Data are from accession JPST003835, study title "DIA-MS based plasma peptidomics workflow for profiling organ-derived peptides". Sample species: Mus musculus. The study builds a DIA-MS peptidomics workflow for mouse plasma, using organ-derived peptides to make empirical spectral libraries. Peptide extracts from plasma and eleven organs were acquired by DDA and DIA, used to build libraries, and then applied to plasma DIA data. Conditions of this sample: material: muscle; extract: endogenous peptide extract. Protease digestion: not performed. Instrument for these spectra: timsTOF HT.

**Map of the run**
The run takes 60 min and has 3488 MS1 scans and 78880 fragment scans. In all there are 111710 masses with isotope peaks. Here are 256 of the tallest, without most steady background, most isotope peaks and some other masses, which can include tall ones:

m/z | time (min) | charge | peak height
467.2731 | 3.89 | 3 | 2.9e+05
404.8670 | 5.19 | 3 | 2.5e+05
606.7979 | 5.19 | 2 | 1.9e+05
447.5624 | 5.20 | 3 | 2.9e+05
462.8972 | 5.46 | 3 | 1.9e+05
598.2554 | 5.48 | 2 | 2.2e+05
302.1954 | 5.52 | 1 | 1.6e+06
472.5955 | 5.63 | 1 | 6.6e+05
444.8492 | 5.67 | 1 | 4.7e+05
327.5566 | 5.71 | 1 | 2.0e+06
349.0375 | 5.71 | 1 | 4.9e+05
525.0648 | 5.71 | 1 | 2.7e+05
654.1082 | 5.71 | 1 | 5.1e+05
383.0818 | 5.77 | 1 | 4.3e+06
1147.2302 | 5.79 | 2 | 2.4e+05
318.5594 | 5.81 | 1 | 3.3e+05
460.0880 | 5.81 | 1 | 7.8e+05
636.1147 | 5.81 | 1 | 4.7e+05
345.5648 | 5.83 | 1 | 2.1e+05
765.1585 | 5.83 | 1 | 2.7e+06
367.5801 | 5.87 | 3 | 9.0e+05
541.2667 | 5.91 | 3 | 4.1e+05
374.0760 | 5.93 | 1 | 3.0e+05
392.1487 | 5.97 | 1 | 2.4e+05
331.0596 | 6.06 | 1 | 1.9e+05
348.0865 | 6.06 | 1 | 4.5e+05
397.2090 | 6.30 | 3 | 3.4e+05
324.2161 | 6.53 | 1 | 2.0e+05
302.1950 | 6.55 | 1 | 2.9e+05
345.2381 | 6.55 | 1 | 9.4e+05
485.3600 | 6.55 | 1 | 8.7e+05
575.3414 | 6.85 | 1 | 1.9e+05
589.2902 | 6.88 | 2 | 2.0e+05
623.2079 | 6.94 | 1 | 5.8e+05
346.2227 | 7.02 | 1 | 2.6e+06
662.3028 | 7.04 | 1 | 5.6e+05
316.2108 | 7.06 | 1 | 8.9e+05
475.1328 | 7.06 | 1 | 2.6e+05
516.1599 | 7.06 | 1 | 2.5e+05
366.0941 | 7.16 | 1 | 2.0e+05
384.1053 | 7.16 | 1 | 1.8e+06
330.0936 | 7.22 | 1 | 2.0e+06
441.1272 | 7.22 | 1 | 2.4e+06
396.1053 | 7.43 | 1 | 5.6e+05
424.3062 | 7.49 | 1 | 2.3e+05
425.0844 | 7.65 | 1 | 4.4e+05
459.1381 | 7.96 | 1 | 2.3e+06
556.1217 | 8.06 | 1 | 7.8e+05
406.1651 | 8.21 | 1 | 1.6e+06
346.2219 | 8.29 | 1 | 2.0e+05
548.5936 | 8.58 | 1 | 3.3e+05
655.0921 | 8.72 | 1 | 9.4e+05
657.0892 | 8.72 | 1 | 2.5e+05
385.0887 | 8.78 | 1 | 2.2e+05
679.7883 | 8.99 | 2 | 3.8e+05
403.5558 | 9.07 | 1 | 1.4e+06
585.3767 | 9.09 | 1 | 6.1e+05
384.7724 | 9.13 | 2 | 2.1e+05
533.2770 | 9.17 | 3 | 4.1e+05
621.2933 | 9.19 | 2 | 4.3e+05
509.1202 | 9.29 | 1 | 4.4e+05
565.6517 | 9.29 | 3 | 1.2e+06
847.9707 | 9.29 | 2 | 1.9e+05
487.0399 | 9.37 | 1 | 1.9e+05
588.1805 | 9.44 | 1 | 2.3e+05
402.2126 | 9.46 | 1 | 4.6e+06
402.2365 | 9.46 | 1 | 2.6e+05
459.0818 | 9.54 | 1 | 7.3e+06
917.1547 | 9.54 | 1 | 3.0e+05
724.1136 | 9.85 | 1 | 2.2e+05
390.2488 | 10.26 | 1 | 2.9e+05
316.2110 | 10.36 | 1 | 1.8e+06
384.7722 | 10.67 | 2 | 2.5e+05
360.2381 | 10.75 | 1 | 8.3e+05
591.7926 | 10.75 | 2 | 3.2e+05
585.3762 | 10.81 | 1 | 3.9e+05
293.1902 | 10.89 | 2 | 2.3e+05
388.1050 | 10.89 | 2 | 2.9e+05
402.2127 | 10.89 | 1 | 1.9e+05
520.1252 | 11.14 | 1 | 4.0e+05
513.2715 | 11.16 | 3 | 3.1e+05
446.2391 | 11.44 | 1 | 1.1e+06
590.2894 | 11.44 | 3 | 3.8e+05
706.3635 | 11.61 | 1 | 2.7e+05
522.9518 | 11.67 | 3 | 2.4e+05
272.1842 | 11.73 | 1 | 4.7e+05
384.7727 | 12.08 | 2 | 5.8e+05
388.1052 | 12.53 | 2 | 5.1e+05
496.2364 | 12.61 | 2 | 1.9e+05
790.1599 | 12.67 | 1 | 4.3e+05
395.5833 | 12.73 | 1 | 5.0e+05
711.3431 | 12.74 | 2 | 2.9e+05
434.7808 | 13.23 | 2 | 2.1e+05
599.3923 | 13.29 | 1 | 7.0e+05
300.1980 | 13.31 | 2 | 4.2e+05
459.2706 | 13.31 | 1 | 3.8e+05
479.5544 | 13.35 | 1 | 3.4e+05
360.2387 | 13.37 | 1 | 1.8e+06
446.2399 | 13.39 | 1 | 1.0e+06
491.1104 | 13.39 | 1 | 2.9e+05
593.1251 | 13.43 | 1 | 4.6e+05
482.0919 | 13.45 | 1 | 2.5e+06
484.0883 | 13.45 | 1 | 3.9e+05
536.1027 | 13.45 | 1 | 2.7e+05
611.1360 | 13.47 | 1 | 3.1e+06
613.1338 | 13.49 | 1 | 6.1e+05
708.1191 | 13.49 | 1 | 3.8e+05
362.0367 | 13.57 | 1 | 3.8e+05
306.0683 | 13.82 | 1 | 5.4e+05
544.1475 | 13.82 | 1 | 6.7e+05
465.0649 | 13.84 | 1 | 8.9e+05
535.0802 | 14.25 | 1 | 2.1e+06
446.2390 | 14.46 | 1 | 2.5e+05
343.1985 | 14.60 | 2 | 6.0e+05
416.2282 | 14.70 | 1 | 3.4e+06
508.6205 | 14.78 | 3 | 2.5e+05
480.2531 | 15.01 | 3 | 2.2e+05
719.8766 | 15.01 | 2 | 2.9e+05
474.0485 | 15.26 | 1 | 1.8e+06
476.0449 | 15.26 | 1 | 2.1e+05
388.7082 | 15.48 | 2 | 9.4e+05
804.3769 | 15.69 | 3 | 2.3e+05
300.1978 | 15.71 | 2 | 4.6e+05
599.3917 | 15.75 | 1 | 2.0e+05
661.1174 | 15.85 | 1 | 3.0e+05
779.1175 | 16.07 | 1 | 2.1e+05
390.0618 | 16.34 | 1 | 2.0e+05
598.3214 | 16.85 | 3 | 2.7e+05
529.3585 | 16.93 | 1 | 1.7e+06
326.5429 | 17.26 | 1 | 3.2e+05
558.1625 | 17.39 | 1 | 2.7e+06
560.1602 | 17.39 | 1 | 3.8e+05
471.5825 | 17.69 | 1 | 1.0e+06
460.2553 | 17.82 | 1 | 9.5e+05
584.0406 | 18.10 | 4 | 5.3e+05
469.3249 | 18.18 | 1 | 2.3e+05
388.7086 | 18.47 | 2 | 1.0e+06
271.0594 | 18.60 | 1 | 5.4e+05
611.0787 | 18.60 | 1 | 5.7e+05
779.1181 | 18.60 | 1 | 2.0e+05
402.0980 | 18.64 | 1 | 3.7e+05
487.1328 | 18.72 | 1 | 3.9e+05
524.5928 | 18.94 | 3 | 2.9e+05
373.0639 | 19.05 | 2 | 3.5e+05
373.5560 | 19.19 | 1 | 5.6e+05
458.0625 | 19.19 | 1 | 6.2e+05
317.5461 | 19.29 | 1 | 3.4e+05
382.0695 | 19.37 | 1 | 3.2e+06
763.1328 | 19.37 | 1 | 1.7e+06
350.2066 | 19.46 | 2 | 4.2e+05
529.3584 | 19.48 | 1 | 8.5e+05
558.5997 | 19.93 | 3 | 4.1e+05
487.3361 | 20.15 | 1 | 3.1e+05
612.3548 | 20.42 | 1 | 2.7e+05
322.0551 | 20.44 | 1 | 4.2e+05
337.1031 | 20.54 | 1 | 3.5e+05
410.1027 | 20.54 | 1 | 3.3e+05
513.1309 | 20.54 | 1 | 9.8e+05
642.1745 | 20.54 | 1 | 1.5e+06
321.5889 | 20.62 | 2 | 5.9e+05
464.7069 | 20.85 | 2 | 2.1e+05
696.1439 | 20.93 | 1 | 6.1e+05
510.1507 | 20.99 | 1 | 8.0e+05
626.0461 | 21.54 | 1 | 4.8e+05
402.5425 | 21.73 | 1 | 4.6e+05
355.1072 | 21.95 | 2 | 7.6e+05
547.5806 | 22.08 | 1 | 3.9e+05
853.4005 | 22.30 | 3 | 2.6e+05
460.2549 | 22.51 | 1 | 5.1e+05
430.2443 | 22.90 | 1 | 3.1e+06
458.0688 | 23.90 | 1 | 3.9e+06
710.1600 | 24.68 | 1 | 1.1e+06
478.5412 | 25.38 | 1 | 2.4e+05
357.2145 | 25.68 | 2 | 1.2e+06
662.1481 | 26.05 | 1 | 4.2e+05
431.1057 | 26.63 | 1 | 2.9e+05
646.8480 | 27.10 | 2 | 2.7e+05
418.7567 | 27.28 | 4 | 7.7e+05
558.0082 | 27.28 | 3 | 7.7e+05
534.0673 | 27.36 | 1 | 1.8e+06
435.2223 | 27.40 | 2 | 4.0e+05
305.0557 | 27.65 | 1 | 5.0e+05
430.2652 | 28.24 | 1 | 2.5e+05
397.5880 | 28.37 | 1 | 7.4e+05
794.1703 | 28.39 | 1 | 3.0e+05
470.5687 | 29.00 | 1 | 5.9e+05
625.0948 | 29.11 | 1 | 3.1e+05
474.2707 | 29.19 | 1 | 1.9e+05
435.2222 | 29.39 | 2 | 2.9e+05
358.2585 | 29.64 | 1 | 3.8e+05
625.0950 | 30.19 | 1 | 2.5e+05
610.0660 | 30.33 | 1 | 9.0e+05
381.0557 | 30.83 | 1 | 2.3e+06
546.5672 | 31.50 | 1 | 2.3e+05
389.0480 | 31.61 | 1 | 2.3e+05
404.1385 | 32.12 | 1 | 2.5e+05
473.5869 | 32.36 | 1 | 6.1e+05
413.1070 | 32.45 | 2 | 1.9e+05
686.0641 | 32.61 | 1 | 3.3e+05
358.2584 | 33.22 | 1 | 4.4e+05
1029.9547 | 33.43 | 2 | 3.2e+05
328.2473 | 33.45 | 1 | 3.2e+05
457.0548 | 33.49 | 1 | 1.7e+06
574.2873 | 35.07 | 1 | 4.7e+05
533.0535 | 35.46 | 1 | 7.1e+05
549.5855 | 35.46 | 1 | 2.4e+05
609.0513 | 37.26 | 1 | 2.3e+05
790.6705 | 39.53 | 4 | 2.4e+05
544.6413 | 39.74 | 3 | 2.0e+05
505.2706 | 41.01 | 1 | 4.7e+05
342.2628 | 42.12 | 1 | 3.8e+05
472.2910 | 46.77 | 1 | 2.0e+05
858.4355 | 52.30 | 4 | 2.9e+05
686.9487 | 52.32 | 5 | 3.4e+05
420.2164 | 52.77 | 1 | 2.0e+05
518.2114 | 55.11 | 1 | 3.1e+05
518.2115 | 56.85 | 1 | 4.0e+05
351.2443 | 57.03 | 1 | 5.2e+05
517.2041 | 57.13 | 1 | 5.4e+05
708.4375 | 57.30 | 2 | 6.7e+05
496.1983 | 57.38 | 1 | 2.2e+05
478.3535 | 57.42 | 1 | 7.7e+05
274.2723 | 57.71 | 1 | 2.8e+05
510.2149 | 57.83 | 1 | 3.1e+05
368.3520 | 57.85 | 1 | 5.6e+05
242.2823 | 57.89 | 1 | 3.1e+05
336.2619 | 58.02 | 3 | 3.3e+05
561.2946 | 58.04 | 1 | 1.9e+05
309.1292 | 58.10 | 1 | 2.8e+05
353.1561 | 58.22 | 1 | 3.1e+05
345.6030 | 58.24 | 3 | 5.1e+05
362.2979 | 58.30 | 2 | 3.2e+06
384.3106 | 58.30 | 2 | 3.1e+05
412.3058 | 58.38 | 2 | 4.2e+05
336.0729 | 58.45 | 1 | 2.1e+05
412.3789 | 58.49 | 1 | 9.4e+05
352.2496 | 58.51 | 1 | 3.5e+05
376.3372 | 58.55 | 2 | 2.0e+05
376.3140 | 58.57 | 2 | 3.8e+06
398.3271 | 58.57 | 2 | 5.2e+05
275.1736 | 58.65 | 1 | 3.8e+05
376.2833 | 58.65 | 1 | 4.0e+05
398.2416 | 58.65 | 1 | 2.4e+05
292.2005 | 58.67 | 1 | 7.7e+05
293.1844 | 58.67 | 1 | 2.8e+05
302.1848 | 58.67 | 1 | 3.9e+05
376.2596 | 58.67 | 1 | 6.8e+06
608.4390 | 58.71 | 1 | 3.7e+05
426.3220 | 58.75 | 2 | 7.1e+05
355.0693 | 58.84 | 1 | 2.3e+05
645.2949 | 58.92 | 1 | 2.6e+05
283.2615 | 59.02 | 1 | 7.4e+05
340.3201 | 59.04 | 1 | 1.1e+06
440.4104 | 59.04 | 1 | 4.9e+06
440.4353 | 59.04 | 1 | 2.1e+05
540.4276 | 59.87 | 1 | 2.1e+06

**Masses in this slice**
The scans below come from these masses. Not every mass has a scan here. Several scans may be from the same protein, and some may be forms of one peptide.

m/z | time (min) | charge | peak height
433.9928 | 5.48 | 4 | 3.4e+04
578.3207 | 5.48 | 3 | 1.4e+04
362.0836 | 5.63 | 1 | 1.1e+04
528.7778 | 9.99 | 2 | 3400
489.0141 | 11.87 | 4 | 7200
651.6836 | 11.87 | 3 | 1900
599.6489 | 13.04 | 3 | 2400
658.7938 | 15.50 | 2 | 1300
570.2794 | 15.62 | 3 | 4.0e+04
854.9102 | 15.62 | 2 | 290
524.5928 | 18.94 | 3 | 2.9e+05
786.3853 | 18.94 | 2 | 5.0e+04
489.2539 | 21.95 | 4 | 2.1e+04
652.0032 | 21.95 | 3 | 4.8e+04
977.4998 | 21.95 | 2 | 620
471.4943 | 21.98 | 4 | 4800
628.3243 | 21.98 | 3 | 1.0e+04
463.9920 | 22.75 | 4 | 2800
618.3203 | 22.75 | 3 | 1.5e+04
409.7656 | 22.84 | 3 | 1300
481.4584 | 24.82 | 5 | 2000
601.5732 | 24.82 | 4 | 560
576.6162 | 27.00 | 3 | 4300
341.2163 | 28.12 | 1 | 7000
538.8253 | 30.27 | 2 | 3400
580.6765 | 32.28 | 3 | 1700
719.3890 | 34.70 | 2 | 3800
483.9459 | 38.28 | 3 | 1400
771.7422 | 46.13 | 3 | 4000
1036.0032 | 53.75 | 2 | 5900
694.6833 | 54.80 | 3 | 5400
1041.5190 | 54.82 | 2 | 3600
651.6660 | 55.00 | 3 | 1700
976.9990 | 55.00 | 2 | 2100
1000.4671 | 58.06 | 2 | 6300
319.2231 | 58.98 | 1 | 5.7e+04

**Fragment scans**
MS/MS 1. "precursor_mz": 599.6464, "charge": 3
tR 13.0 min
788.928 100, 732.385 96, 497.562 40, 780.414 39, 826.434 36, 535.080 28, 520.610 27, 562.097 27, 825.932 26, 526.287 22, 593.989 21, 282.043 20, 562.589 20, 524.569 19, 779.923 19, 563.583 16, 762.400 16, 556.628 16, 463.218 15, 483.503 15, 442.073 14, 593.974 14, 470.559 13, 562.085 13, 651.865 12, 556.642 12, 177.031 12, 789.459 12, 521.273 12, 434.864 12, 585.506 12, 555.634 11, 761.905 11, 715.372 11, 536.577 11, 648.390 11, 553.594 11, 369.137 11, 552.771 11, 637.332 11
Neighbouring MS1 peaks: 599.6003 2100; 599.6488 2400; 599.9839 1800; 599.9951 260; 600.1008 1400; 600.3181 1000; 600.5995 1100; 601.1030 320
Matches:
1) GYLEQYRKKVQEQQ - highly likely, 90%
Source protein: Svs2 protein (Semg1, Q3B802)
Peak identities: 788.928: y12^2+; 732.385: y11^2+; 780.414: y12-NH3^2+; 826.434: b13^2+ M+1; 825.932: b13^2+; 526.287: y12^3+; 779.923: y12-H2O^2+; 762.400: b12^2+ M+1; 463.218: b4; 593.974: p-NH3^3+; 761.905: b12^2+

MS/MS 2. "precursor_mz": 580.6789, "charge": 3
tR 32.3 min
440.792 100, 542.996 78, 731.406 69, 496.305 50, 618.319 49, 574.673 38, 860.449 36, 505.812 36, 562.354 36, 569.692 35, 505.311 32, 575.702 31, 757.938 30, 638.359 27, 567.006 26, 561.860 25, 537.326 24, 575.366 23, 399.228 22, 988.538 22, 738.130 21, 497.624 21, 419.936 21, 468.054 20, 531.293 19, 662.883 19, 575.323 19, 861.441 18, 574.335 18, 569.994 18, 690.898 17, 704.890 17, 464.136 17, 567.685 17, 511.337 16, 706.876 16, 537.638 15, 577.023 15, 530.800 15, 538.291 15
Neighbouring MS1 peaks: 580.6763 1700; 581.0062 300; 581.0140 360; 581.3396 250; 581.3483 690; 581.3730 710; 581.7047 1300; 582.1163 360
Matches:
1) (+42.01)-ALKRIQKELSDLQR - almost certain, 99%
Source protein: Ubiquitin-conjugating enzyme E2 D1 (Ube2d1, P61080)
Peak identities: 440.792: b7^2+; 542.996: y13^3+; 731.406: y6; 496.305: b8-H2O^2+; 618.319: y5; 574.673: p-H2O^3+; 860.449: y7; 505.812: b8^2+ M+1; 505.311: b8^2+; 561.860: b9^2+; 988.538: y8; 531.293: y4; 662.883: b11^2+; 511.337: b4

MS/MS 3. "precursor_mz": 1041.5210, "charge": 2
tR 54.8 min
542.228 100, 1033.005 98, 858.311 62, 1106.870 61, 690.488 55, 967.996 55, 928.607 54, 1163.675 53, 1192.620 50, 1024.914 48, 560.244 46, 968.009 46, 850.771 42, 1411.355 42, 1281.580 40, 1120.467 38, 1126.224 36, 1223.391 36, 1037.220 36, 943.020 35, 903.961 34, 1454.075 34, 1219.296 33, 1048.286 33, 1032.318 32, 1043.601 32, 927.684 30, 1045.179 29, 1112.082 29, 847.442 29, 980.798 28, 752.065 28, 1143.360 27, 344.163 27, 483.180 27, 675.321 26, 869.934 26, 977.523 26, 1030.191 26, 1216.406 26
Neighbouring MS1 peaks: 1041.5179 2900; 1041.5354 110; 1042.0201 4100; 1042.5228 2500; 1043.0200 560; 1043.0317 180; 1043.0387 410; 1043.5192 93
Matches:
1) (+42.01)-AMVSEFLKQARFLENQE - highly likely, 90%
Source protein: Annexin A1 (Anxa1, P10107)
Peak identities: 542.228: b5-H2O; 1033.005: p-NH3^2+; 967.996: b16^2+; 560.244: b5; 903.961: b15^2+; 344.163: b3; 869.934: y14^2+

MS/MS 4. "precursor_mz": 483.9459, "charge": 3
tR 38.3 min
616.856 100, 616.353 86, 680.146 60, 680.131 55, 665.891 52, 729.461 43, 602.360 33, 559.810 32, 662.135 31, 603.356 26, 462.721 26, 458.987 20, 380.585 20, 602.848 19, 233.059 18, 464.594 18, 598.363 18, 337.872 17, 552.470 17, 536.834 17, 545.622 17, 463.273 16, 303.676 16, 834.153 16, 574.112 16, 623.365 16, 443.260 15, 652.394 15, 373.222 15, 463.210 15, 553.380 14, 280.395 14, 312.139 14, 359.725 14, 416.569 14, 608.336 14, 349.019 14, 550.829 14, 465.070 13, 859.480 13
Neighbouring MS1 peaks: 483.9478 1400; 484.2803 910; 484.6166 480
Matches:
1) MKLNFSGLRALVT - highly likely, 90%
Source protein: Carbonyl reductase [NADPH] 2 (Cbr2, P08074)
Peak identities: 616.856: b11^2+ M+1; 616.353: b11^2+; 665.891: b12^2+; 729.461: y7; 559.810: b10^2+

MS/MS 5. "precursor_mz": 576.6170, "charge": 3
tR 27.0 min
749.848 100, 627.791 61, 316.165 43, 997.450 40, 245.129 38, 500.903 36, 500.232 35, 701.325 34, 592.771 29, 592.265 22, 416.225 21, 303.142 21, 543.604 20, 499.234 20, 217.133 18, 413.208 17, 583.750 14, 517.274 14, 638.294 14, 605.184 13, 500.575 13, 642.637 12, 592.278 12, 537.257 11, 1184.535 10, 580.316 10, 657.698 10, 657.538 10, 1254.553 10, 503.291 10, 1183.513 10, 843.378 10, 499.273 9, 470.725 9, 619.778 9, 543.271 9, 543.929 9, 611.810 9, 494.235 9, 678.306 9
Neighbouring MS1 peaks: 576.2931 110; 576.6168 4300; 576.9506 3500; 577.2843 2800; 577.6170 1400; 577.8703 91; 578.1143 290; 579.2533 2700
Matches:
1) TKPFAWGDGNHTLFH - almost certain, 99%
Source protein: Cytochrome c oxidase subunit 6A2, mitochondrial (Cox6a2, P43023)
Peak identities: 749.848: y13^2+; 627.791: y11^2+; 316.165: internal PFA; 997.450: y9; 245.129: internal PF; 500.232: y13^3+; 701.325: y12^2+; 592.771: y10^2+ M+1; 592.265: y10^2+; 416.225: y3; 303.142: y2; 499.234: y9^2+; 217.133: internal PF-CO; 413.208: y7^2+; 583.750: y10-NH3^2+; 517.274: y4; 1254.553: y11; 1183.513: y10; 499.273: y4-H2O; 470.725: y8^2+

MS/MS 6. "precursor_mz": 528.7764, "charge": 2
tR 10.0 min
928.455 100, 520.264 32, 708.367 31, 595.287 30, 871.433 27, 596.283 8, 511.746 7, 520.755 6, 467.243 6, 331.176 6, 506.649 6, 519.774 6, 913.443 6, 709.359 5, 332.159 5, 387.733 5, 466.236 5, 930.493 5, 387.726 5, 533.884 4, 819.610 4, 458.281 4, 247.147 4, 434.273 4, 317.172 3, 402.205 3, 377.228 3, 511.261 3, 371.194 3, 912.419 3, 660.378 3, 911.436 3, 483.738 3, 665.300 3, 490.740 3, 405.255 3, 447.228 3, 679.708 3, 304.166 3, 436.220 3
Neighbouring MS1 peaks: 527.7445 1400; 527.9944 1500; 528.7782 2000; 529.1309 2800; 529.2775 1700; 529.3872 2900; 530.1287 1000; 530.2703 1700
Matches:
1) KGYLEQYR - almost certain, 99%
Source protein: Svs2 protein (Semg1, Q3B802)
Peak identities: 928.455: y7; 520.264: p-NH3^2+; 708.367: y5; 595.287: y4; 871.433: y6; 331.176: b3-H2O; 519.774: p-H2O^2+; 332.159: b3-NH3; 466.236: y3; 371.194: internal LEQ; 911.436: y7-NH3; 436.220: y6^2+

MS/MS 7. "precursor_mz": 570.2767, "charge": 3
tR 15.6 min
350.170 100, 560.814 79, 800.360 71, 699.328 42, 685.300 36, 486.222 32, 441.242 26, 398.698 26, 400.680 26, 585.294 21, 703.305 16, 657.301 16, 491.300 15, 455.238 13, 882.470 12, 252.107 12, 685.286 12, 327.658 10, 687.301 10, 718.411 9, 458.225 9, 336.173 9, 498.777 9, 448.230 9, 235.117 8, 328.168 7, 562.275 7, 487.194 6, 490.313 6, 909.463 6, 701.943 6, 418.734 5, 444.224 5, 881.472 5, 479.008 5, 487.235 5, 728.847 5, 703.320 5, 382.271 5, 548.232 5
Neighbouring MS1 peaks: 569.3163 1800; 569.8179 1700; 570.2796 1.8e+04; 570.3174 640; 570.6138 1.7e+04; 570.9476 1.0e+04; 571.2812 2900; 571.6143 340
Matches:
1) HNPHVNPLPTGYEHP - almost certain, 99%
Source protein: Cytochrome c oxidase subunit 6A2, mitochondrial (Cox6a2, P43023)
Peak identities: 350.170: b6^2+; 800.360: y7; 699.328: b6; 685.300: y6-H2O; 486.222: b4; 398.698: b7^2+; 400.680: y7^2+; 585.294: b5; 703.305: y6; 455.238: b8^2+; 252.107: b2; 458.225: a4; 448.230: internal NPHV; 235.117: y2-H2O; 487.194: internal GYEH; 909.463: b8; 881.472: a8; 728.847: b13^2+; 548.232: internal PTGYE

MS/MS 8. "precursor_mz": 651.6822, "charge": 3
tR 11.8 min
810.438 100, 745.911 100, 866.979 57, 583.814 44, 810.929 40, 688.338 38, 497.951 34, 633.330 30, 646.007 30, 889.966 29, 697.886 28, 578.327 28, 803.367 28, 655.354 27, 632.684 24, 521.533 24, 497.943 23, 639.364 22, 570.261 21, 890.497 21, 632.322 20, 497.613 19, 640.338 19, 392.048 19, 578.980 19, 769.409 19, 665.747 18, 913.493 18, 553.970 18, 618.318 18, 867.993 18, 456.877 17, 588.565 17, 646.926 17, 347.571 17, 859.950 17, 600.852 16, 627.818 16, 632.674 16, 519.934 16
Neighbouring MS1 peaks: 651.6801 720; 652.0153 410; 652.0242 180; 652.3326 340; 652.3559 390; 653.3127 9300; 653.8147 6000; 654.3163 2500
Matches:
1) GYLEQYRKKVQEQQR - highly likely, 90%
Source protein: Svs2 protein (Semg1, Q3B802)
Peak identities: 810.438: y12^2+; 745.911: y11^2+; 866.979: y13^2+; 583.814: b9^2+; 688.338: y5; 646.007: p-NH3^3+; 889.966: b14^2+; 769.409: y6-H2O; 632.674: y14^3+

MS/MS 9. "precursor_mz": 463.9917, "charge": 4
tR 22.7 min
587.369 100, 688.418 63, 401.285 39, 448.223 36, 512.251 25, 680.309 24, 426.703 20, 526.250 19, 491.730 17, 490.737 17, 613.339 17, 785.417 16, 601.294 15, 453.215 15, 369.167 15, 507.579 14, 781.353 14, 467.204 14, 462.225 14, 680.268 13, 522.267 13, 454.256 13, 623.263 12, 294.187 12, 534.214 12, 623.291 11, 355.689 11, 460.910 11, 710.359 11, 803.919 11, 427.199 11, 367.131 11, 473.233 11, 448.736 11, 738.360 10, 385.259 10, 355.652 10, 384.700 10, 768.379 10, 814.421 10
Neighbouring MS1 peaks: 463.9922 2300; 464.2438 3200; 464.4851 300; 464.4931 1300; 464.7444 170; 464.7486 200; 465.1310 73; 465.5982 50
Matches:
1) ASAAKGDHGGAGANTWRLL - almost certain, 99%
Source protein: Cytochrome c oxidase subunit 6A2, mitochondrial (Cox6a2, P43023)
Peak identities: 587.369: y4; 688.418: y5; 401.285: y3; 426.703: b10^2+; 526.250: b13^2+; 490.737: b12^2+; 785.417: y6-NH3; 601.294: b7; 453.215: b11-H2O^2+; 462.225: b11^2+; 294.187: y4^2+; 710.359: a8; 803.919: y16-NH3^2+; 738.360: b8; 768.379: y15-NH3^2+

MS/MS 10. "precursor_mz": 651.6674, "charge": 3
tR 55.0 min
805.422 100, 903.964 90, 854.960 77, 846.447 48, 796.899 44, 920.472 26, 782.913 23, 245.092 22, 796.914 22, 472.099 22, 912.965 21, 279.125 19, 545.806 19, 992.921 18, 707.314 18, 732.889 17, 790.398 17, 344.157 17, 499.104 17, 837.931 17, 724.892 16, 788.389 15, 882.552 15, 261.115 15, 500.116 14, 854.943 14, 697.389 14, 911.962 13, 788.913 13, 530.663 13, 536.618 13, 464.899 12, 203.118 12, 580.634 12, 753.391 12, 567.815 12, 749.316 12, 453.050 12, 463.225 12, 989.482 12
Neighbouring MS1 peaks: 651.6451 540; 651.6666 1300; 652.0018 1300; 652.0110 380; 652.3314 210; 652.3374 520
Relative to scan 3, the neutral mass is about 129.05 Da lighter. Recurring here: that scan's b3 and b15^2+. Shifted by that mass, divided by the ion's charge: scan 3's y14^2+ to 805.422 (y13^2+ here).
Matches:
1) (+42.01)-AMVSEFLKQARFLENQ - highly likely, 90%
Source protein: Annexin A1 (Anxa1, P10107)
Peak identities: 805.422: y13^2+; 903.964: b15^2+; 854.960: y14^2+; 846.447: y14-NH3^2+; 920.472: y15^2+; 245.092: b2; 796.914: y13-NH3^2+; 707.314: b6; 344.157: b3; 837.931: b14-H2O^2+; 261.115: y2; 697.389: y11^2+; 911.962: y15-NH3^2+; 753.391: y12-NH3^2+

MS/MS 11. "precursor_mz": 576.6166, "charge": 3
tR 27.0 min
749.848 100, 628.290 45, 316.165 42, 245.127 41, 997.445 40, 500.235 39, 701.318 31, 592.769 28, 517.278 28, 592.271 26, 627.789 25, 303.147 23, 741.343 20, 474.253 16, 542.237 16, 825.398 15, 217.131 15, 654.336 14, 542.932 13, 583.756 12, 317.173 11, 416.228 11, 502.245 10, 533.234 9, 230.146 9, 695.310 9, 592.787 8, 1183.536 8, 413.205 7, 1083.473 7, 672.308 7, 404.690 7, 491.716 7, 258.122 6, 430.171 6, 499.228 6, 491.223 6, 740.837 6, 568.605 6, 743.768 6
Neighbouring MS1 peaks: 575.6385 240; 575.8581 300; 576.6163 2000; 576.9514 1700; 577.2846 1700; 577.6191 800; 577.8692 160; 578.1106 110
Same precursor as scan 5 and at about the same time. Shared peaks include that scan's y9, y9^2+, y10, y10^2+, y11^2+, y12^2+, y13^2+ and y13^3+.
Matches:
1) TKPFAWGDGNHTLFH - almost certain, 99%
Source protein: Cytochrome c oxidase subunit 6A2, mitochondrial (Cox6a2, P43023)
Peak identities: 749.848: y13^2+; 316.165: internal PFA; 245.127: internal PF; 997.445: y9; 500.235: y13^3+; 701.318: y12^2+; 592.769: y10^2+ M+1; 517.278: y4; 592.271: y10^2+; 627.789: y11^2+; 303.147: y2; 741.343: y13-NH3^2+; 825.398: y7; 217.131: internal PF-CO; 654.336: y5; 542.932: y14^3+; 583.756: y10-NH3^2+; 416.228: y3; 502.245: internal PFAW; 230.146: b2; 1183.536: y10; 413.205: y7^2+; 404.690: y7-NH3^2+; 258.122: internal AW; 430.171: internal AWGD; 499.228: y9^2+; 740.837: y13-H2O^2+

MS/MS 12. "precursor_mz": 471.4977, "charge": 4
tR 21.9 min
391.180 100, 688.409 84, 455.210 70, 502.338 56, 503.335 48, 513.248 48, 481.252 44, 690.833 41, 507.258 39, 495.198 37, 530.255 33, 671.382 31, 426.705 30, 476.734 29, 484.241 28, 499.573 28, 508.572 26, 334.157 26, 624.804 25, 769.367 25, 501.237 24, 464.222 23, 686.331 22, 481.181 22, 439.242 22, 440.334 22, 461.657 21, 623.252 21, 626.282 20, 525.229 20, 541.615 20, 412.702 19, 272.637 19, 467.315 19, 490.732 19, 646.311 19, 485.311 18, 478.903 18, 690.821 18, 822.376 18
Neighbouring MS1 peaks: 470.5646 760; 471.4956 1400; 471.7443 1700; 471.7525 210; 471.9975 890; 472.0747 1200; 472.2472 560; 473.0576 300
Matches:
1) SAAKGDHGGAGANTWRLLT - highly likely, 90%
Source protein: Cytochrome c oxidase subunit 6A2, mitochondrial (Cox6a2, P43023)
Peak identities: 391.180: b9^2+; 688.409: y5; 455.210: b11^2+; 502.338: y4; 513.248: b16^3+; 530.255: b6; 671.382: y5-NH3; 426.705: b10^2+; 334.157: b7^2+; 769.367: b16^2+; 490.732: b12^2+; 485.311: y4-NH3

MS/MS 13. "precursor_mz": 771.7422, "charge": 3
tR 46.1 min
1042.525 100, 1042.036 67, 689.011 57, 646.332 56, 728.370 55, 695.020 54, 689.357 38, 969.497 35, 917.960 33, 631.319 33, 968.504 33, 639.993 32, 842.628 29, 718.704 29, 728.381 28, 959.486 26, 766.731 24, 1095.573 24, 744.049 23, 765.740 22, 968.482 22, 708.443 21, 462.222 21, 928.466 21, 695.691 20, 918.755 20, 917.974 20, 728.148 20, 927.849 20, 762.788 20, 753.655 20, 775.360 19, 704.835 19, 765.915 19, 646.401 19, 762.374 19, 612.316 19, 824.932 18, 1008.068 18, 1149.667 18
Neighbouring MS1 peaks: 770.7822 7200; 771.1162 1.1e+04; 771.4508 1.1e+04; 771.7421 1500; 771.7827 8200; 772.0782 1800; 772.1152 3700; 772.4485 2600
Matches:
1) ASAAKGDHGGAGANTWRLLTFVL - about even, 60%
Source protein: Cytochrome c oxidase subunit 6A2, mitochondrial (Cox6a2, P43023), if the peptide is right
Peak identities: 1042.036: b21^2+; 959.486: b20-H2O^2+; 765.740: p-H2O^3+; 968.482: b20^2+; 462.222: b11^2+; 917.974: b19^2+

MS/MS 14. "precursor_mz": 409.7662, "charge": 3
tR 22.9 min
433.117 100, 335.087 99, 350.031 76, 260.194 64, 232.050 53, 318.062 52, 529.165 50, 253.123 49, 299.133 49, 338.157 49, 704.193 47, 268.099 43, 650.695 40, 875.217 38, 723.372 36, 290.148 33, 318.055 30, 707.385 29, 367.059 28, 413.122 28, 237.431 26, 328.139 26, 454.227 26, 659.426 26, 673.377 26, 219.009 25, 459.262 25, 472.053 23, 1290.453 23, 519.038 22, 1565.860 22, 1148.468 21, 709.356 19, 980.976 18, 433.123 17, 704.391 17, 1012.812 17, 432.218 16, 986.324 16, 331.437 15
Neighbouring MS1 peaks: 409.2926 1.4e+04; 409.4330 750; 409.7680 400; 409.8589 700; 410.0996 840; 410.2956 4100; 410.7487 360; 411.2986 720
Matches: no peptide assigned

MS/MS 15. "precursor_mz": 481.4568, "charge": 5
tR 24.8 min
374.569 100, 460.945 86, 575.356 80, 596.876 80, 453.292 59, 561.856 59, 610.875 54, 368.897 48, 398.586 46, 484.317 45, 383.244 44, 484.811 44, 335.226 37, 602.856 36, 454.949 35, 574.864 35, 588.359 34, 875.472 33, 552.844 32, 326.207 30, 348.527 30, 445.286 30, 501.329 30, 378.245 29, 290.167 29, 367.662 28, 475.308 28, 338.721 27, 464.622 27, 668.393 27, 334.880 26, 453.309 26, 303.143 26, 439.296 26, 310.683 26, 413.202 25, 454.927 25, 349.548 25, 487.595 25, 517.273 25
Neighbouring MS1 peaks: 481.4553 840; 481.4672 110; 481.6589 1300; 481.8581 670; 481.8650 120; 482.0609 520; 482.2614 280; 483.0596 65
Relative to scan 5, this peptide measures about 675.42 Da heavier. Shared peaks include that scan's y2, y4 and y7^2+.
Matches:
1) HLRIRTKPFAWGDGNHTLFH - highly likely, 90%
Source protein: Cytochrome c oxidase subunit 6A2, mitochondrial (Cox6a2, P43023)
Peak identities: 575.356: b9^2+; 453.292: b7^2+; 610.875: b10^2+; 875.472: b15^2+; 338.721: b5^2+; 334.880: b8^3+; 303.143: y2; 413.202: y7^2+; 517.273: y4

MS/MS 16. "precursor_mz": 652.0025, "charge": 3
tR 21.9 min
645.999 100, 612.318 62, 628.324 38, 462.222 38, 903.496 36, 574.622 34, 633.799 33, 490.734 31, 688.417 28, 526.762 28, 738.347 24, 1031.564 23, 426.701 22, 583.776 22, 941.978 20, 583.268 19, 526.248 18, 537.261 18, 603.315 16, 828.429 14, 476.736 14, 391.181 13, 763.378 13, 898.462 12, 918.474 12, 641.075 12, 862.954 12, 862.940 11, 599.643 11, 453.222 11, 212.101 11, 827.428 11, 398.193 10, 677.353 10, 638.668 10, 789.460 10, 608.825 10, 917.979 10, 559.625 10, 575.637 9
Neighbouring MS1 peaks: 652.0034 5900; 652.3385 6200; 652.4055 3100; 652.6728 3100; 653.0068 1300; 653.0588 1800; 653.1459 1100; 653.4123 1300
Compared with scan 12, this peptide measures about 71.02 Da heavier. Recurring here: scan 12's y5. Shifted by that mass, divided by the ion's charge: scan 12's b9^2+ to 426.701 (b10^2+ here), b10^2+ to 462.222 (b11^2+ here), b11^2+ to 490.734 (b12^2+ here), b12^2+ to 526.248 (b13^2+ here).
Matches:
1) ASAAKGDHGGAGANTWRLLT - almost certain, 99%
Source protein: Cytochrome c oxidase subunit 6A2, mitochondrial (Cox6a2, P43023)
Peak identities: 645.999: p-H2O^3+; 628.324: y19^3+; 462.222: b11^2+; 903.496: y7; 633.799: b15^2+; 490.734: b12^2+; 688.417: y5; 738.347: b8; 1031.564: y9; 426.701: b10^2+; 941.978: y19^2+; 583.268: b14^2+; 526.248: b13^2+; 763.378: y15^2+; 898.462: y18^2+; 918.474: b19^2+ M+1; 862.940: y17^2+; 453.222: b11-H2O^2+; 212.101: b3-H2O; 827.428: y16^2+; 398.193: b9^2+; 677.353: y13^2+; 789.460: y6; 608.825: y12^2+; 917.979: b19^2+

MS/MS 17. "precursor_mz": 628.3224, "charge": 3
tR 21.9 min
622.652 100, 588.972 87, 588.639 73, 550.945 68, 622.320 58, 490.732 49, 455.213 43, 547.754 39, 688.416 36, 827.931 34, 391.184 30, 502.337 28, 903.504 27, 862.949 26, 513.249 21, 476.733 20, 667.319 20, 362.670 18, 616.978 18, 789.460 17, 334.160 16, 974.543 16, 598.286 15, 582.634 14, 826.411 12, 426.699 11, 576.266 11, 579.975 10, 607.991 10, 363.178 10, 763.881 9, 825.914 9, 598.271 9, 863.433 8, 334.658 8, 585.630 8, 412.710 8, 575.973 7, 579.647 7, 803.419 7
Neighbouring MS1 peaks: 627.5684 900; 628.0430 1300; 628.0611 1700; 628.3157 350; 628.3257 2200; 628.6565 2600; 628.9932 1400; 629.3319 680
The same neutral mass as scan 12, in a different charge state and at about the same time. Recurring here: that scan's b7^2+, b9^2+, b10^2+, b11^2+, b12^2+, y4 and y5.
Matches:
1) SAAKGDHGGAGANTWRLLT - almost certain, 99%
Source protein: Cytochrome c oxidase subunit 6A2, mitochondrial (Cox6a2, P43023)
Peak identities: 622.652: p-NH3^3+; 622.320: p-H2O^3+; 490.732: b12^2+; 455.213: b11^2+; 547.754: b13^2+; 688.416: y5; 391.184: b9^2+; 502.337: y4; 903.504: y7; 862.949: y17^2+; 667.319: b7; 362.670: b8^2+; 789.460: y6; 334.160: b7^2+; 974.543: y8; 826.411: b17^2+ M+1; 426.699: b10^2+; 825.914: b17^2+; 598.271: b14^2+

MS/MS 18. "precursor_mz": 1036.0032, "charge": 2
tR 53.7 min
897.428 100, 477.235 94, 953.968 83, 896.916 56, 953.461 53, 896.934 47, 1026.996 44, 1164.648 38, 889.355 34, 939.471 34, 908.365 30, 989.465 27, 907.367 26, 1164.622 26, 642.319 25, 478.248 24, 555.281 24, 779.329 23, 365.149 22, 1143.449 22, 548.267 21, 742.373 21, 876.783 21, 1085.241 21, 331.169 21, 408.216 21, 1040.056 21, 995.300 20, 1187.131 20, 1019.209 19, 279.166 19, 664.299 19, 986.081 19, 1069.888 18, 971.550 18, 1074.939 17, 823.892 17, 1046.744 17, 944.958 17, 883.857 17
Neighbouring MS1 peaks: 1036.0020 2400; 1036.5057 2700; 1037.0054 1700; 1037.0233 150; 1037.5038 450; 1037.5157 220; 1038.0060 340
Matches:
1) FDITADDEPLGRVSFELF - highly likely, 90%
Source protein: Peptidyl-prolyl cis-trans isomerase A (Ppia, P17742)
Peak identities: 477.235: b4; 953.968: y17-NH3^2+; 896.916: b16^2+; 953.461: b17^2+; 1026.996: p-H2O^2+; 1164.648: y10; 889.355: b8-H2O; 908.365: b8 M+1; 907.367: b8; 642.319: y5; 555.281: y4; 548.267: b5; 408.216: y3; 279.166: y2; 823.892: b15-NH3^2+; 944.958: b17-NH3^2+

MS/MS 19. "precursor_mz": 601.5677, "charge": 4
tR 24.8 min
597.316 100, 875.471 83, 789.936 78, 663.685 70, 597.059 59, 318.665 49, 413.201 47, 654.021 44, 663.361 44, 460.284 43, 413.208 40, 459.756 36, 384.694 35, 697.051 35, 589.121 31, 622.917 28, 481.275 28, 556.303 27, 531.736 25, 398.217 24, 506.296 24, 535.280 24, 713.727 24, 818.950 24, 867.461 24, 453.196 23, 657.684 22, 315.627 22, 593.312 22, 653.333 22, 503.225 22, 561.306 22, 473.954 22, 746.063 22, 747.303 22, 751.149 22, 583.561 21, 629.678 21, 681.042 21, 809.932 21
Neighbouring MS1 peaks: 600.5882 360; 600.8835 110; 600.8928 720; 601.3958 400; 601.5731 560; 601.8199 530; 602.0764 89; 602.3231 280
Matches:
1) HLRIRTKPFAWGDGNHTLFH - highly likely, 90%
Source protein: Cytochrome c oxidase subunit 6A2, mitochondrial (Cox6a2, P43023)
Peak identities: 597.316: p-NH3^4+; 875.471: b15^2+; 789.936: b13^2+; 597.059: p-H2O^4+; 318.665: y5-H2O^2+; 413.201: y7^2+; 663.361: b17^3+; 384.694: y6^2+; 398.217: y3-H2O; 629.678: b16^3+; 809.932: b14-NH3^2+

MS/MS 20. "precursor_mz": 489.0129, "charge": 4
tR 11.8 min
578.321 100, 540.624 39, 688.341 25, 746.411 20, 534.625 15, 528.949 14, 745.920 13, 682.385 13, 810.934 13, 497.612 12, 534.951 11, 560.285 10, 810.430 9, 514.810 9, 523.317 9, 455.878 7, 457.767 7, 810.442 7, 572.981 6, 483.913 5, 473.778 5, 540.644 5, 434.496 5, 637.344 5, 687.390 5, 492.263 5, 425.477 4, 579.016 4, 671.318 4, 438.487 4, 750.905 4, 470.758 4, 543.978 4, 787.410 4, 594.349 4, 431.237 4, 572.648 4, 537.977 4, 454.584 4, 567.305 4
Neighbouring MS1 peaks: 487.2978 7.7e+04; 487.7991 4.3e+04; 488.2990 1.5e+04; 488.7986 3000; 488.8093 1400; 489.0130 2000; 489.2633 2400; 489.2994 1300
The same neutral mass as scan 8, in a different charge state and at about the same time. Recurring here: that scan's y5, y11^2+ and y12^2+.
Matches:
1) GYLEQYRKKVQEQQR - almost certain, 99%
Source protein: Svs2 protein (Semg1, Q3B802)
Peak identities: 578.321: y13^3+; 540.624: y12^3+; 688.341: y5; 745.920: y11^2+; 810.934: y12^2+ M+1; 497.612: y11^3+; 560.285: y4; 810.430: y12^2+; 671.318: y5-NH3; 787.410: y6; 431.237: y3

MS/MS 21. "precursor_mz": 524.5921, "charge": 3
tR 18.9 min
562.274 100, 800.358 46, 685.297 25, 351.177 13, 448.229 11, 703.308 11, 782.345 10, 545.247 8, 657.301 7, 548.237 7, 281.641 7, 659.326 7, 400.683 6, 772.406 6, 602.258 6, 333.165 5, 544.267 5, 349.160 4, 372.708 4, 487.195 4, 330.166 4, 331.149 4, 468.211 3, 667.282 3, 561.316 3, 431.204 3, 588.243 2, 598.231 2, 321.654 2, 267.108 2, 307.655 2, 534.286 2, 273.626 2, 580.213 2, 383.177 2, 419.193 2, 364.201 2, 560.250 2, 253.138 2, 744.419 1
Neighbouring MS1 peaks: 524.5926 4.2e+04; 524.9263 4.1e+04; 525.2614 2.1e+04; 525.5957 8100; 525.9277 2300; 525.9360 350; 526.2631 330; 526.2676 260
Compared with scan 7, this peptide measures about 137.05 Da lighter. Recurring here: scan 7's y6, y7 and y7^2+. Shifted by that mass, divided by the ion's charge: that scan's b4 to 349.160 (b3 here), b5 to 448.229 (b4 here), b6 to 562.274 (b5 here), b6^2+ to 281.641 (b5^2+ here), b7^2+ to 330.166 (b6^2+ here).
Matches:
1) NPHVNPLPTGYEHP - almost certain, 99%
Source protein: Cytochrome c oxidase subunit 6A2, mitochondrial (Cox6a2, P43023)
Peak identities: 562.274: b5; 800.358: y7; 685.297: y6-H2O; 351.177: internal HVN; 448.229: b4; 703.308: y6; 782.345: y7-H2O; 545.247: b5-NH3; 548.237: internal PTGYE; 281.641: b5^2+; 659.326: b6; 400.683: y7^2+; 772.406: b7; 602.258: y5; 544.267: b5-H2O; 349.160: b3; 487.195: internal GYEH; 330.166: b6^2+; 331.149: b3-H2O; 431.204: b4-NH3; 321.654: b6-NH3^2+; 267.108: internal EH; 419.193: internal PTGY; 744.419: a7

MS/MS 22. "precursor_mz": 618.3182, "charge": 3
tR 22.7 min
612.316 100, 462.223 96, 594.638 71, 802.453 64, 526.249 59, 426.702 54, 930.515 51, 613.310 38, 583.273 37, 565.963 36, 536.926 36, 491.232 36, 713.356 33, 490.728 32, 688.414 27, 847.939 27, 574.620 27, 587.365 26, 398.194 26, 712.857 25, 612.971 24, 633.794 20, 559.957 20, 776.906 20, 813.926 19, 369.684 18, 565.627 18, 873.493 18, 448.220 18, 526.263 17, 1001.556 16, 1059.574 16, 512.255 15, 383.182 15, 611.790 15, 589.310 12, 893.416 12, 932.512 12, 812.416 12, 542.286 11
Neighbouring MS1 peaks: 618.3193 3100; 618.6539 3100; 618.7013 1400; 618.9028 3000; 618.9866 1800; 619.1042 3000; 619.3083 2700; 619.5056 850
Same neutral mass as scan 9, in a different charge state and at about the same time. Recurring here: scan 9's b10^2+, b11^2+, b12^2+, b13^2+, y4 and y5.
Matches:
1) ASAAKGDHGGAGANTWRLL - almost certain, 99%
Source protein: Cytochrome c oxidase subunit 6A2, mitochondrial (Cox6a2, P43023)
Peak identities: 612.316: p-H2O^3+; 462.223: b11^2+; 594.638: y18^3+; 802.453: y6; 526.249: b13^2+; 426.702: b10^2+; 930.515: y8; 583.273: b14^2+; 565.963: y17^3+ M+1; 491.232: b12^2+ M+1; 713.356: y14^2+ M+1; 490.728: b12^2+; 688.414: y5; 847.939: y17^2+; 587.365: y4; 398.194: b9^2+; 712.857: y14^2+; 633.794: b15^2+; 776.906: y15^2+; 369.684: b8^2+; 565.627: y17^3+; 873.493: y7; 1001.556: y9; 812.416: y16^2+

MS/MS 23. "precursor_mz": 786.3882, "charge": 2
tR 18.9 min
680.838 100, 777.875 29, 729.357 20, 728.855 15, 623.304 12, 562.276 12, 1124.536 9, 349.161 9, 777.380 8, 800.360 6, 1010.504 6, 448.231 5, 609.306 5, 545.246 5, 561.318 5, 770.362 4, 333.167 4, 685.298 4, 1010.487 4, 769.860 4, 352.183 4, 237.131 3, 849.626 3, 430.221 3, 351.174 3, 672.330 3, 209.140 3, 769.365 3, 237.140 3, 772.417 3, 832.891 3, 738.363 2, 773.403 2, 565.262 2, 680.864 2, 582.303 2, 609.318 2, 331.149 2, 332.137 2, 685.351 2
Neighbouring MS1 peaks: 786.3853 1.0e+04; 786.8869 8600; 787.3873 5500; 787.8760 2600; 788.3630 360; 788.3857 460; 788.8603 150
Same neutral mass as scan 21, at another charge and at about the same time. Recurring here: scan 21's b3, b4, b5, b7 and y7.
Matches:
1) NPHVNPLPTGYEHP - almost certain, 99%
Source protein: Cytochrome c oxidase subunit 6A2, mitochondrial (Cox6a2, P43023)
Peak identities: 680.838: y12^2+; 777.875: p-NH3^2+; 729.357: y13^2+; 728.855: b13^2+; 562.276: b5; 1124.536: y10; 349.161: b3; 777.380: p-H2O^2+; 800.360: y7; 1010.504: b10-NH3; 448.231: b4; 545.246: y4; 685.298: y6-H2O; 1010.487: y9; 430.221: b4-H2O; 672.330: y12-NH3^2+; 772.417: b7; 331.149: b3-H2O; 332.137: b3-NH3

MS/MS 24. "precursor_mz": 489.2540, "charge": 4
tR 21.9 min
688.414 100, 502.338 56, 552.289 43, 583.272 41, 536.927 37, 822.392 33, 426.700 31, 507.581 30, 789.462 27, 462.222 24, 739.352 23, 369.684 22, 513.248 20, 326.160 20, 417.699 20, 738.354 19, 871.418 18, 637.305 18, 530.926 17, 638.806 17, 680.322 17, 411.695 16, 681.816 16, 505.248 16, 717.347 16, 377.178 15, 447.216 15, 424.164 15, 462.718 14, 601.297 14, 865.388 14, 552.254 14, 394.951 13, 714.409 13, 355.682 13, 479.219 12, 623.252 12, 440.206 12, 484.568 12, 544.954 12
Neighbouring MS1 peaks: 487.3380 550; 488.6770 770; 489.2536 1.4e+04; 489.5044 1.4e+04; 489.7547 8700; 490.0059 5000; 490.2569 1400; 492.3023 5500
The same neutral mass as scan 16, at another charge and at about the same time. Shared peaks include scan 16's b8, b10^2+, b11^2+, b14^2+, y5 and y6.
Matches:
1) ASAAKGDHGGAGANTWRLLT - highly likely, 90%
Source protein: Cytochrome c oxidase subunit 6A2, mitochondrial (Cox6a2, P43023)
Peak identities: 688.414: y5; 502.338: y4; 583.272: b14^2+; 536.927: b17^3+; 426.700: b10^2+; 789.462: y6; 462.222: b11^2+; 369.684: b8^2+; 417.699: b10-H2O^2+; 738.354: b8; 601.297: b7

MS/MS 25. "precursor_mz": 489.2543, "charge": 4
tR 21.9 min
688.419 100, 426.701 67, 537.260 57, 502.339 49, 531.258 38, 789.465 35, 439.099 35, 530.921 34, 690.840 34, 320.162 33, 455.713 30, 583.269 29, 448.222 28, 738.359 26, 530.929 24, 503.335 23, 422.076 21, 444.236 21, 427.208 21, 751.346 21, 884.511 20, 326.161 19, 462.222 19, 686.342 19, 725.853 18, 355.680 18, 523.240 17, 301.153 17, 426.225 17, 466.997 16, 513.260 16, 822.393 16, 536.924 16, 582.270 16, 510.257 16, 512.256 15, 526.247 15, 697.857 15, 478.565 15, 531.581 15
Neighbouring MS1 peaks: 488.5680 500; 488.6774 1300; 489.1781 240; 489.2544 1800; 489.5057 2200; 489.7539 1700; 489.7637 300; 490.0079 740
The same precursor as scan 24 and at about the same time. Recurring here: scan 24's b8, b10^2+, b11^2+, b14^2+, b17^3+, y4, y5 and y6.
Matches:
1) ASAAKGDHGGAGANTWRLLT - highly likely, 90%
Source protein: Cytochrome c oxidase subunit 6A2, mitochondrial (Cox6a2, P43023)
Peak identities: 688.419: y5; 426.701: b10^2+; 502.339: y4; 789.465: y6; 583.269: b14^2+; 738.359: b8; 444.236: internal TWR; 462.222: b11^2+; 725.853: y14-H2O^2+; 301.153: b4; 426.225: internal TWR-H2O; 536.924: b17^3+; 526.247: b13^2+

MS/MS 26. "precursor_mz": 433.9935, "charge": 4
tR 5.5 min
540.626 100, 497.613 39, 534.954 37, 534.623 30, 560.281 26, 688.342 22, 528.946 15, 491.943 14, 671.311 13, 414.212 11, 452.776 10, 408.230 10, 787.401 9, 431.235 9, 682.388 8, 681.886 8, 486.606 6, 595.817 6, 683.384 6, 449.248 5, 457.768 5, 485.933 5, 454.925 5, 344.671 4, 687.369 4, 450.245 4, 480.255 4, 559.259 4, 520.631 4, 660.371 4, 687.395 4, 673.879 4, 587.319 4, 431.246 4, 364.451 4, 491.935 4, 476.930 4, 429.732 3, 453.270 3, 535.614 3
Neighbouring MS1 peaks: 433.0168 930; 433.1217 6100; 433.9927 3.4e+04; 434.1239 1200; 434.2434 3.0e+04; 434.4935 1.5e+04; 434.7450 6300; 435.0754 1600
Compared with scan 20, the neutral mass is about 220.08 Da lighter. Shared peaks include scan 20's y3, y4, y5, y6, y11^3+ and y12^3+.
Matches:
1) LEQYRKKVQEQQR - almost certain, 99%
Source protein: Svs2 protein (Semg1, Q3B802)
Peak identities: 540.626: y12^3+; 497.613: y11^3+; 560.281: y4; 688.342: y5; 671.311: y5-NH3; 414.212: y3-NH3; 787.401: y6; 431.235: y3; 682.388: y10^2+ M+1; 681.886: y10^2+; 449.248: y7-H2O^2+; 454.925: y10^3+; 344.671: y5^2+; 429.732: p-NH3^4+

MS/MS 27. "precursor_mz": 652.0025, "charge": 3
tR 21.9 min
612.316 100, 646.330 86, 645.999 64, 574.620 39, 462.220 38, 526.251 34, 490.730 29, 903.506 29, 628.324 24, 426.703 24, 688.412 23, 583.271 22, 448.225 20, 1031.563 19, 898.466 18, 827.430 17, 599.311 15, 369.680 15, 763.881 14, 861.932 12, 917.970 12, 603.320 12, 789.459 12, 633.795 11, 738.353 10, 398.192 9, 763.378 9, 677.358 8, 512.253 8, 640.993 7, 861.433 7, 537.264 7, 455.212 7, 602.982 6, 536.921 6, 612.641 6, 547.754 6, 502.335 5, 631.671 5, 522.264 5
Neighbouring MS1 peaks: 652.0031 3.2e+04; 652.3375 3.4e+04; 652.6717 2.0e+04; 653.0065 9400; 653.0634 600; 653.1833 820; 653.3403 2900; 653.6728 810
The same precursor as scan 16 and at about the same time. The peaks in common include that scan's y6, y7, y9, y13^2+, y15^2+, y16^2+, y18^2+ and y19^3+.
Matches:
1) ASAAKGDHGGAGANTWRLLT - almost certain, 99%
Source protein: Cytochrome c oxidase subunit 6A2, mitochondrial (Cox6a2, P43023)
Peak identities: 646.330: p-NH3^3+; 645.999: p-H2O^3+; 462.220: b11^2+; 526.251: b13^2+; 490.730: b12^2+; 903.506: y7; 628.324: y19^3+; 426.703: b10^2+; 688.412: y5; 583.271: b14^2+; 1031.563: y9; 898.466: y18^2+; 827.430: y16^2+; 599.311: y18^3+; 369.680: b8^2+; 763.881: y15^2+ M+1; 861.932: b18^2+ M+1; 917.970: b19^2+; 789.459: y6; 633.795: b15^2+; 738.353: b8; 398.192: b9^2+; 763.378: y15^2+; 677.358: y13^2+; 861.433: b18^2+; 502.335: y4

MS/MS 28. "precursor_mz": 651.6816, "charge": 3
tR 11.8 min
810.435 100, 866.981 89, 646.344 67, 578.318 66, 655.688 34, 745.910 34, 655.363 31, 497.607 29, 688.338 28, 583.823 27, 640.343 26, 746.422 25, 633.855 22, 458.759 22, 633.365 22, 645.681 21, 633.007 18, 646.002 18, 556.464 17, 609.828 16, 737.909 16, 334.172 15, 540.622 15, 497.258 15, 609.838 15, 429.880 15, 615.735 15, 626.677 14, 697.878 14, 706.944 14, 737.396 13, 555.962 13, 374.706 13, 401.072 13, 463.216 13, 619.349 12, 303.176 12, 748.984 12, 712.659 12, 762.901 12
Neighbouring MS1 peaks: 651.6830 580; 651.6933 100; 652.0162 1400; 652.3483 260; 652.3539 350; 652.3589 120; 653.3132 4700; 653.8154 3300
Same neutral mass as scan 20, at another charge and at about the same time. Shared peaks include scan 20's y5, y11^2+, y12^2+, y12^3+ and y13^3+.
Matches:
1) GYLEQYRKKVQEQQR - highly likely, 90%
Source protein: Svs2 protein (Semg1, Q3B802)
Peak identities: 810.435: y12^2+; 866.981: y13^2+; 578.318: y13^3+; 745.910: y11^2+; 688.338: y5; 583.823: b9^2+; 633.365: b10^2+; 645.681: p-H2O^3+; 646.002: p-NH3^3+; 334.172: b3; 540.622: y12^3+; 737.396: y11-NH3^2+; 463.216: b4; 303.176: y2

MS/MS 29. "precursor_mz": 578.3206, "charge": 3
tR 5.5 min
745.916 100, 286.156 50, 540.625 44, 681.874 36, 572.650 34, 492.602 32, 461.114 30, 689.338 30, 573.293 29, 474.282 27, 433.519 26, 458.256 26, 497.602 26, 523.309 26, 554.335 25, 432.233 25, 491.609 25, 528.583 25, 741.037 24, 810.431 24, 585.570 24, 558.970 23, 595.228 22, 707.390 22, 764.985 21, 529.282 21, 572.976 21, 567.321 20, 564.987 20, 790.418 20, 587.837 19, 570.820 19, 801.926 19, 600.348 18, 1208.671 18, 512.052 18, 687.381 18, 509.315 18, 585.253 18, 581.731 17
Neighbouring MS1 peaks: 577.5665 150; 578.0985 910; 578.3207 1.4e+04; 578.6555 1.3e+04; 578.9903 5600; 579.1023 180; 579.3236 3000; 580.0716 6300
Compared with scan 20, the neutral mass is about 220.08 Da lighter. Recurring here: scan 20's y11^2+, y12^2+ and y12^3+.
Matches:
1) LEQYRKKVQEQQR - almost certain, 99%
Source protein: Svs2 protein (Semg1, Q3B802)
Peak identities: 745.916: y11^2+; 286.156: y2-NH3; 540.625: y12^3+; 681.874: y10^2+; 572.650: p-NH3^3+; 458.256: y7^2+; 523.309: b8^2+; 810.431: y12^2+; 707.390: b11-NH3^2+; 801.926: y12-NH3^2+; 600.348: y9^2+

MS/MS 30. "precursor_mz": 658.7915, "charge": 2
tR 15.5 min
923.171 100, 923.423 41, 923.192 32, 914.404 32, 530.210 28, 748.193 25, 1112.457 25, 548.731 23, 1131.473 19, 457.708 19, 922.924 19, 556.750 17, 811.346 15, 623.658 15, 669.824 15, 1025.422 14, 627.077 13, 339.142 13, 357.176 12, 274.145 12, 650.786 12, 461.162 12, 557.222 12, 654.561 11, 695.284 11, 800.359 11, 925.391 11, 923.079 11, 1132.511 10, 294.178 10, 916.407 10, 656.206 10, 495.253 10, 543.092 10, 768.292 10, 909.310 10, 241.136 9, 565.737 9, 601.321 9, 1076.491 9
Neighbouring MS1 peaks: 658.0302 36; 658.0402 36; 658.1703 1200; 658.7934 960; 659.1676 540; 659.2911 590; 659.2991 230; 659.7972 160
Matches:
1) GSEGSVVNGESHAS - about even, 40%
Source protein: Ubiquitin carboxyl-terminal hydrolase 22 (Usp22, Q5DU02), if the peptide is right
Peak identities: 530.210: y5; 800.359: y8; 916.407: b10

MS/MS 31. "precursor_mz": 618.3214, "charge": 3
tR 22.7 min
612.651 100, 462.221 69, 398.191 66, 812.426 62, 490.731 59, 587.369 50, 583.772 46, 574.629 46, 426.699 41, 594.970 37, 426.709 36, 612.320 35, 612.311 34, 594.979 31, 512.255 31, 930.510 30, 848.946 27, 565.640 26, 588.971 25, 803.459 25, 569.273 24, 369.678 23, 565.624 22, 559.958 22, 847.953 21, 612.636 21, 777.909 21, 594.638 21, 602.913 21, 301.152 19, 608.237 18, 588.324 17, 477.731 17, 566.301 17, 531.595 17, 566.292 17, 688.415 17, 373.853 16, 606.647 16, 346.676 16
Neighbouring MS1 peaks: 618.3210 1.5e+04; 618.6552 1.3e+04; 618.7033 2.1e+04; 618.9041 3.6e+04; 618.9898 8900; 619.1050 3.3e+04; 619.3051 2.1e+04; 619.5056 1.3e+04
The same neutral mass as scan 9, in a different charge state and at about the same time. The peaks in common include that scan's b10^2+, b11^2+, b12^2+, y4 and y5.
Matches:
1) ASAAKGDHGGAGANTWRLL - almost certain, 99%
Source protein: Cytochrome c oxidase subunit 6A2, mitochondrial (Cox6a2, P43023)
Peak identities: 462.221: b11^2+; 398.191: b9^2+; 812.426: y16^2+; 490.731: b12^2+; 587.369: y4; 426.699: b10^2+; 594.970: y18^3+ M+1; 612.311: p-H2O^3+; 930.510: y8; 369.678: b8^2+; 847.953: y17^2+; 612.636: p-NH3^3+; 594.638: y18^3+; 301.152: b4; 688.415: y5

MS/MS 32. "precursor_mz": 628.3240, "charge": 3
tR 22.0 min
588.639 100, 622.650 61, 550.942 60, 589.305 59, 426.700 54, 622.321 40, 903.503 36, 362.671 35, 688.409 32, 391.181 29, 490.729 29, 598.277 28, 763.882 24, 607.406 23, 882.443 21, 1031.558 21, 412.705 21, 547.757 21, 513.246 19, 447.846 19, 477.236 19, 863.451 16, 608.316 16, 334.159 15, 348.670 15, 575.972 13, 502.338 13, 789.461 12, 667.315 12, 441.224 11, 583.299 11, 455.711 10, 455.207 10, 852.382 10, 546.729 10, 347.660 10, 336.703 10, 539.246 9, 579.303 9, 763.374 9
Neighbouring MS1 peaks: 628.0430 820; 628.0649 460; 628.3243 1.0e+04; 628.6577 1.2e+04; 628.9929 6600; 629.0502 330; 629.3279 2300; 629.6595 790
The same precursor as scan 17 and at about the same time. Recurring here: scan 17's b11^2+, b12^2+, b13^2+, b14^2+, y4, y5, y6 and y7.
Matches:
1) SAAKGDHGGAGANTWRLLT - almost certain, 99%
Source protein: Cytochrome c oxidase subunit 6A2, mitochondrial (Cox6a2, P43023)
Peak identities: 622.650: p-NH3^3+; 426.700: b10^2+; 622.321: p-H2O^3+; 903.503: y7; 362.671: b8^2+; 688.409: y5; 391.181: b9^2+; 490.729: b12^2+; 598.277: b14^2+; 882.443: b18^2+; 1031.558: y9; 547.757: b13^2+; 334.159: b7^2+; 502.338: y4; 789.461: y6; 667.315: b7; 455.711: b11^2+ M+1; 455.207: b11^2+; 852.382: b10; 539.246: b13-NH3^2+; 763.374: y15^2+

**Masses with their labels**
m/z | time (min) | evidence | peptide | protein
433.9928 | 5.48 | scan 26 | LEQYRKKVQEQQR | Semg1
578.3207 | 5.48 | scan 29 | LEQYRKKVQEQQR | Semg1
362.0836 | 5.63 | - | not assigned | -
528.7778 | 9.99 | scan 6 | KGYLEQYR | Semg1
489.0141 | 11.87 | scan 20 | GYLEQYRKKVQEQQR | Semg1
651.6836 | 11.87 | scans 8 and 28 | GYLEQYRKKVQEQQR | Semg1
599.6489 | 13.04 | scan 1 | GYLEQYRKKVQEQQ | Semg1
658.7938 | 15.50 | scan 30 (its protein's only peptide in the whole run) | GSEGSVVNGESHAS (only a guess) | Usp22, if the peptide is right (rests on one peptide)
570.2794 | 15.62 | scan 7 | HNPHVNPLPTGYEHP | Cox6a2
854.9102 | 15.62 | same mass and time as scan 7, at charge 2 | HNPHVNPLPTGYEHP | Cox6a2
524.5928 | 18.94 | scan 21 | NPHVNPLPTGYEHP | Cox6a2
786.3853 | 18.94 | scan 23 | NPHVNPLPTGYEHP | Cox6a2
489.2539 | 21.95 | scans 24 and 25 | ASAAKGDHGGAGANTWRLLT | Cox6a2
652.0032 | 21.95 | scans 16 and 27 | ASAAKGDHGGAGANTWRLLT | Cox6a2
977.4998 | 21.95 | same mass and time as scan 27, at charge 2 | ASAAKGDHGGAGANTWRLLT | Cox6a2
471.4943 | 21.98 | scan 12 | SAAKGDHGGAGANTWRLLT | Cox6a2
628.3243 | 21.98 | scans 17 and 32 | SAAKGDHGGAGANTWRLLT | Cox6a2
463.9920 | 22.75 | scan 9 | ASAAKGDHGGAGANTWRLL | Cox6a2
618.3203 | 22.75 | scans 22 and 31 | ASAAKGDHGGAGANTWRLL | Cox6a2
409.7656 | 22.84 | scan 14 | not assigned | -
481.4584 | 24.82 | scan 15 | HLRIRTKPFAWGDGNHTLFH | Cox6a2
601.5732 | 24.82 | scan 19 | HLRIRTKPFAWGDGNHTLFH | Cox6a2
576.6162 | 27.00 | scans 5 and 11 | TKPFAWGDGNHTLFH | Cox6a2
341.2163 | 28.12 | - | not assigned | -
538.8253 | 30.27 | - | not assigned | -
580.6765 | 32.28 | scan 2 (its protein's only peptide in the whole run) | (+42.01)-ALKRIQKELSDLQR | Ube2d1 (rests on one peptide)
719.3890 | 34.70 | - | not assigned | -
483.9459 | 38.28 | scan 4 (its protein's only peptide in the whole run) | MKLNFSGLRALVT | Cbr2 (rests on one peptide)
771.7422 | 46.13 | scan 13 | ASAAKGDHGGAGANTWRLLTFVL (uncertain) | Cox6a2, if the peptide is right
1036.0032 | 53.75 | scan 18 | FDITADDEPLGRVSFELF | Ppia
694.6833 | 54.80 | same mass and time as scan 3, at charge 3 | (+42.01)-AMVSEFLKQARFLENQE | Anxa1
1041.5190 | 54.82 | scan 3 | (+42.01)-AMVSEFLKQARFLENQE | Anxa1
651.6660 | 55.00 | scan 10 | (+42.01)-AMVSEFLKQARFLENQ | Anxa1
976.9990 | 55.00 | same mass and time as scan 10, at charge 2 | (+42.01)-AMVSEFLKQARFLENQ | Anxa1
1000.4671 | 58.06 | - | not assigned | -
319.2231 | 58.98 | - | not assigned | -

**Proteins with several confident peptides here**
- Scans 1, 6, 8, 20, 26, 28 and 29: 4 peptides of Svs2 protein (Semg1, Q3B802). These scans cover residues 337-352 of its 409 residues.
- Scans 3 and 10: 2 peptides of Annexin A1 (Anxa1, P10107). These scans cover residues 2-18 of its 346 residues.
- Scans 5, 7, 9, 11, 12, 15, 16, 17, 19, 21, 22, 23, 24, 25, 27, 31 and 32: 7 peptides of Cytochrome c oxidase subunit 6A2, mitochondrial (Cox6a2, P43023). These scans cover residues 13-32 and 64-97 of its 97 residues. Scan 13 may belong here too.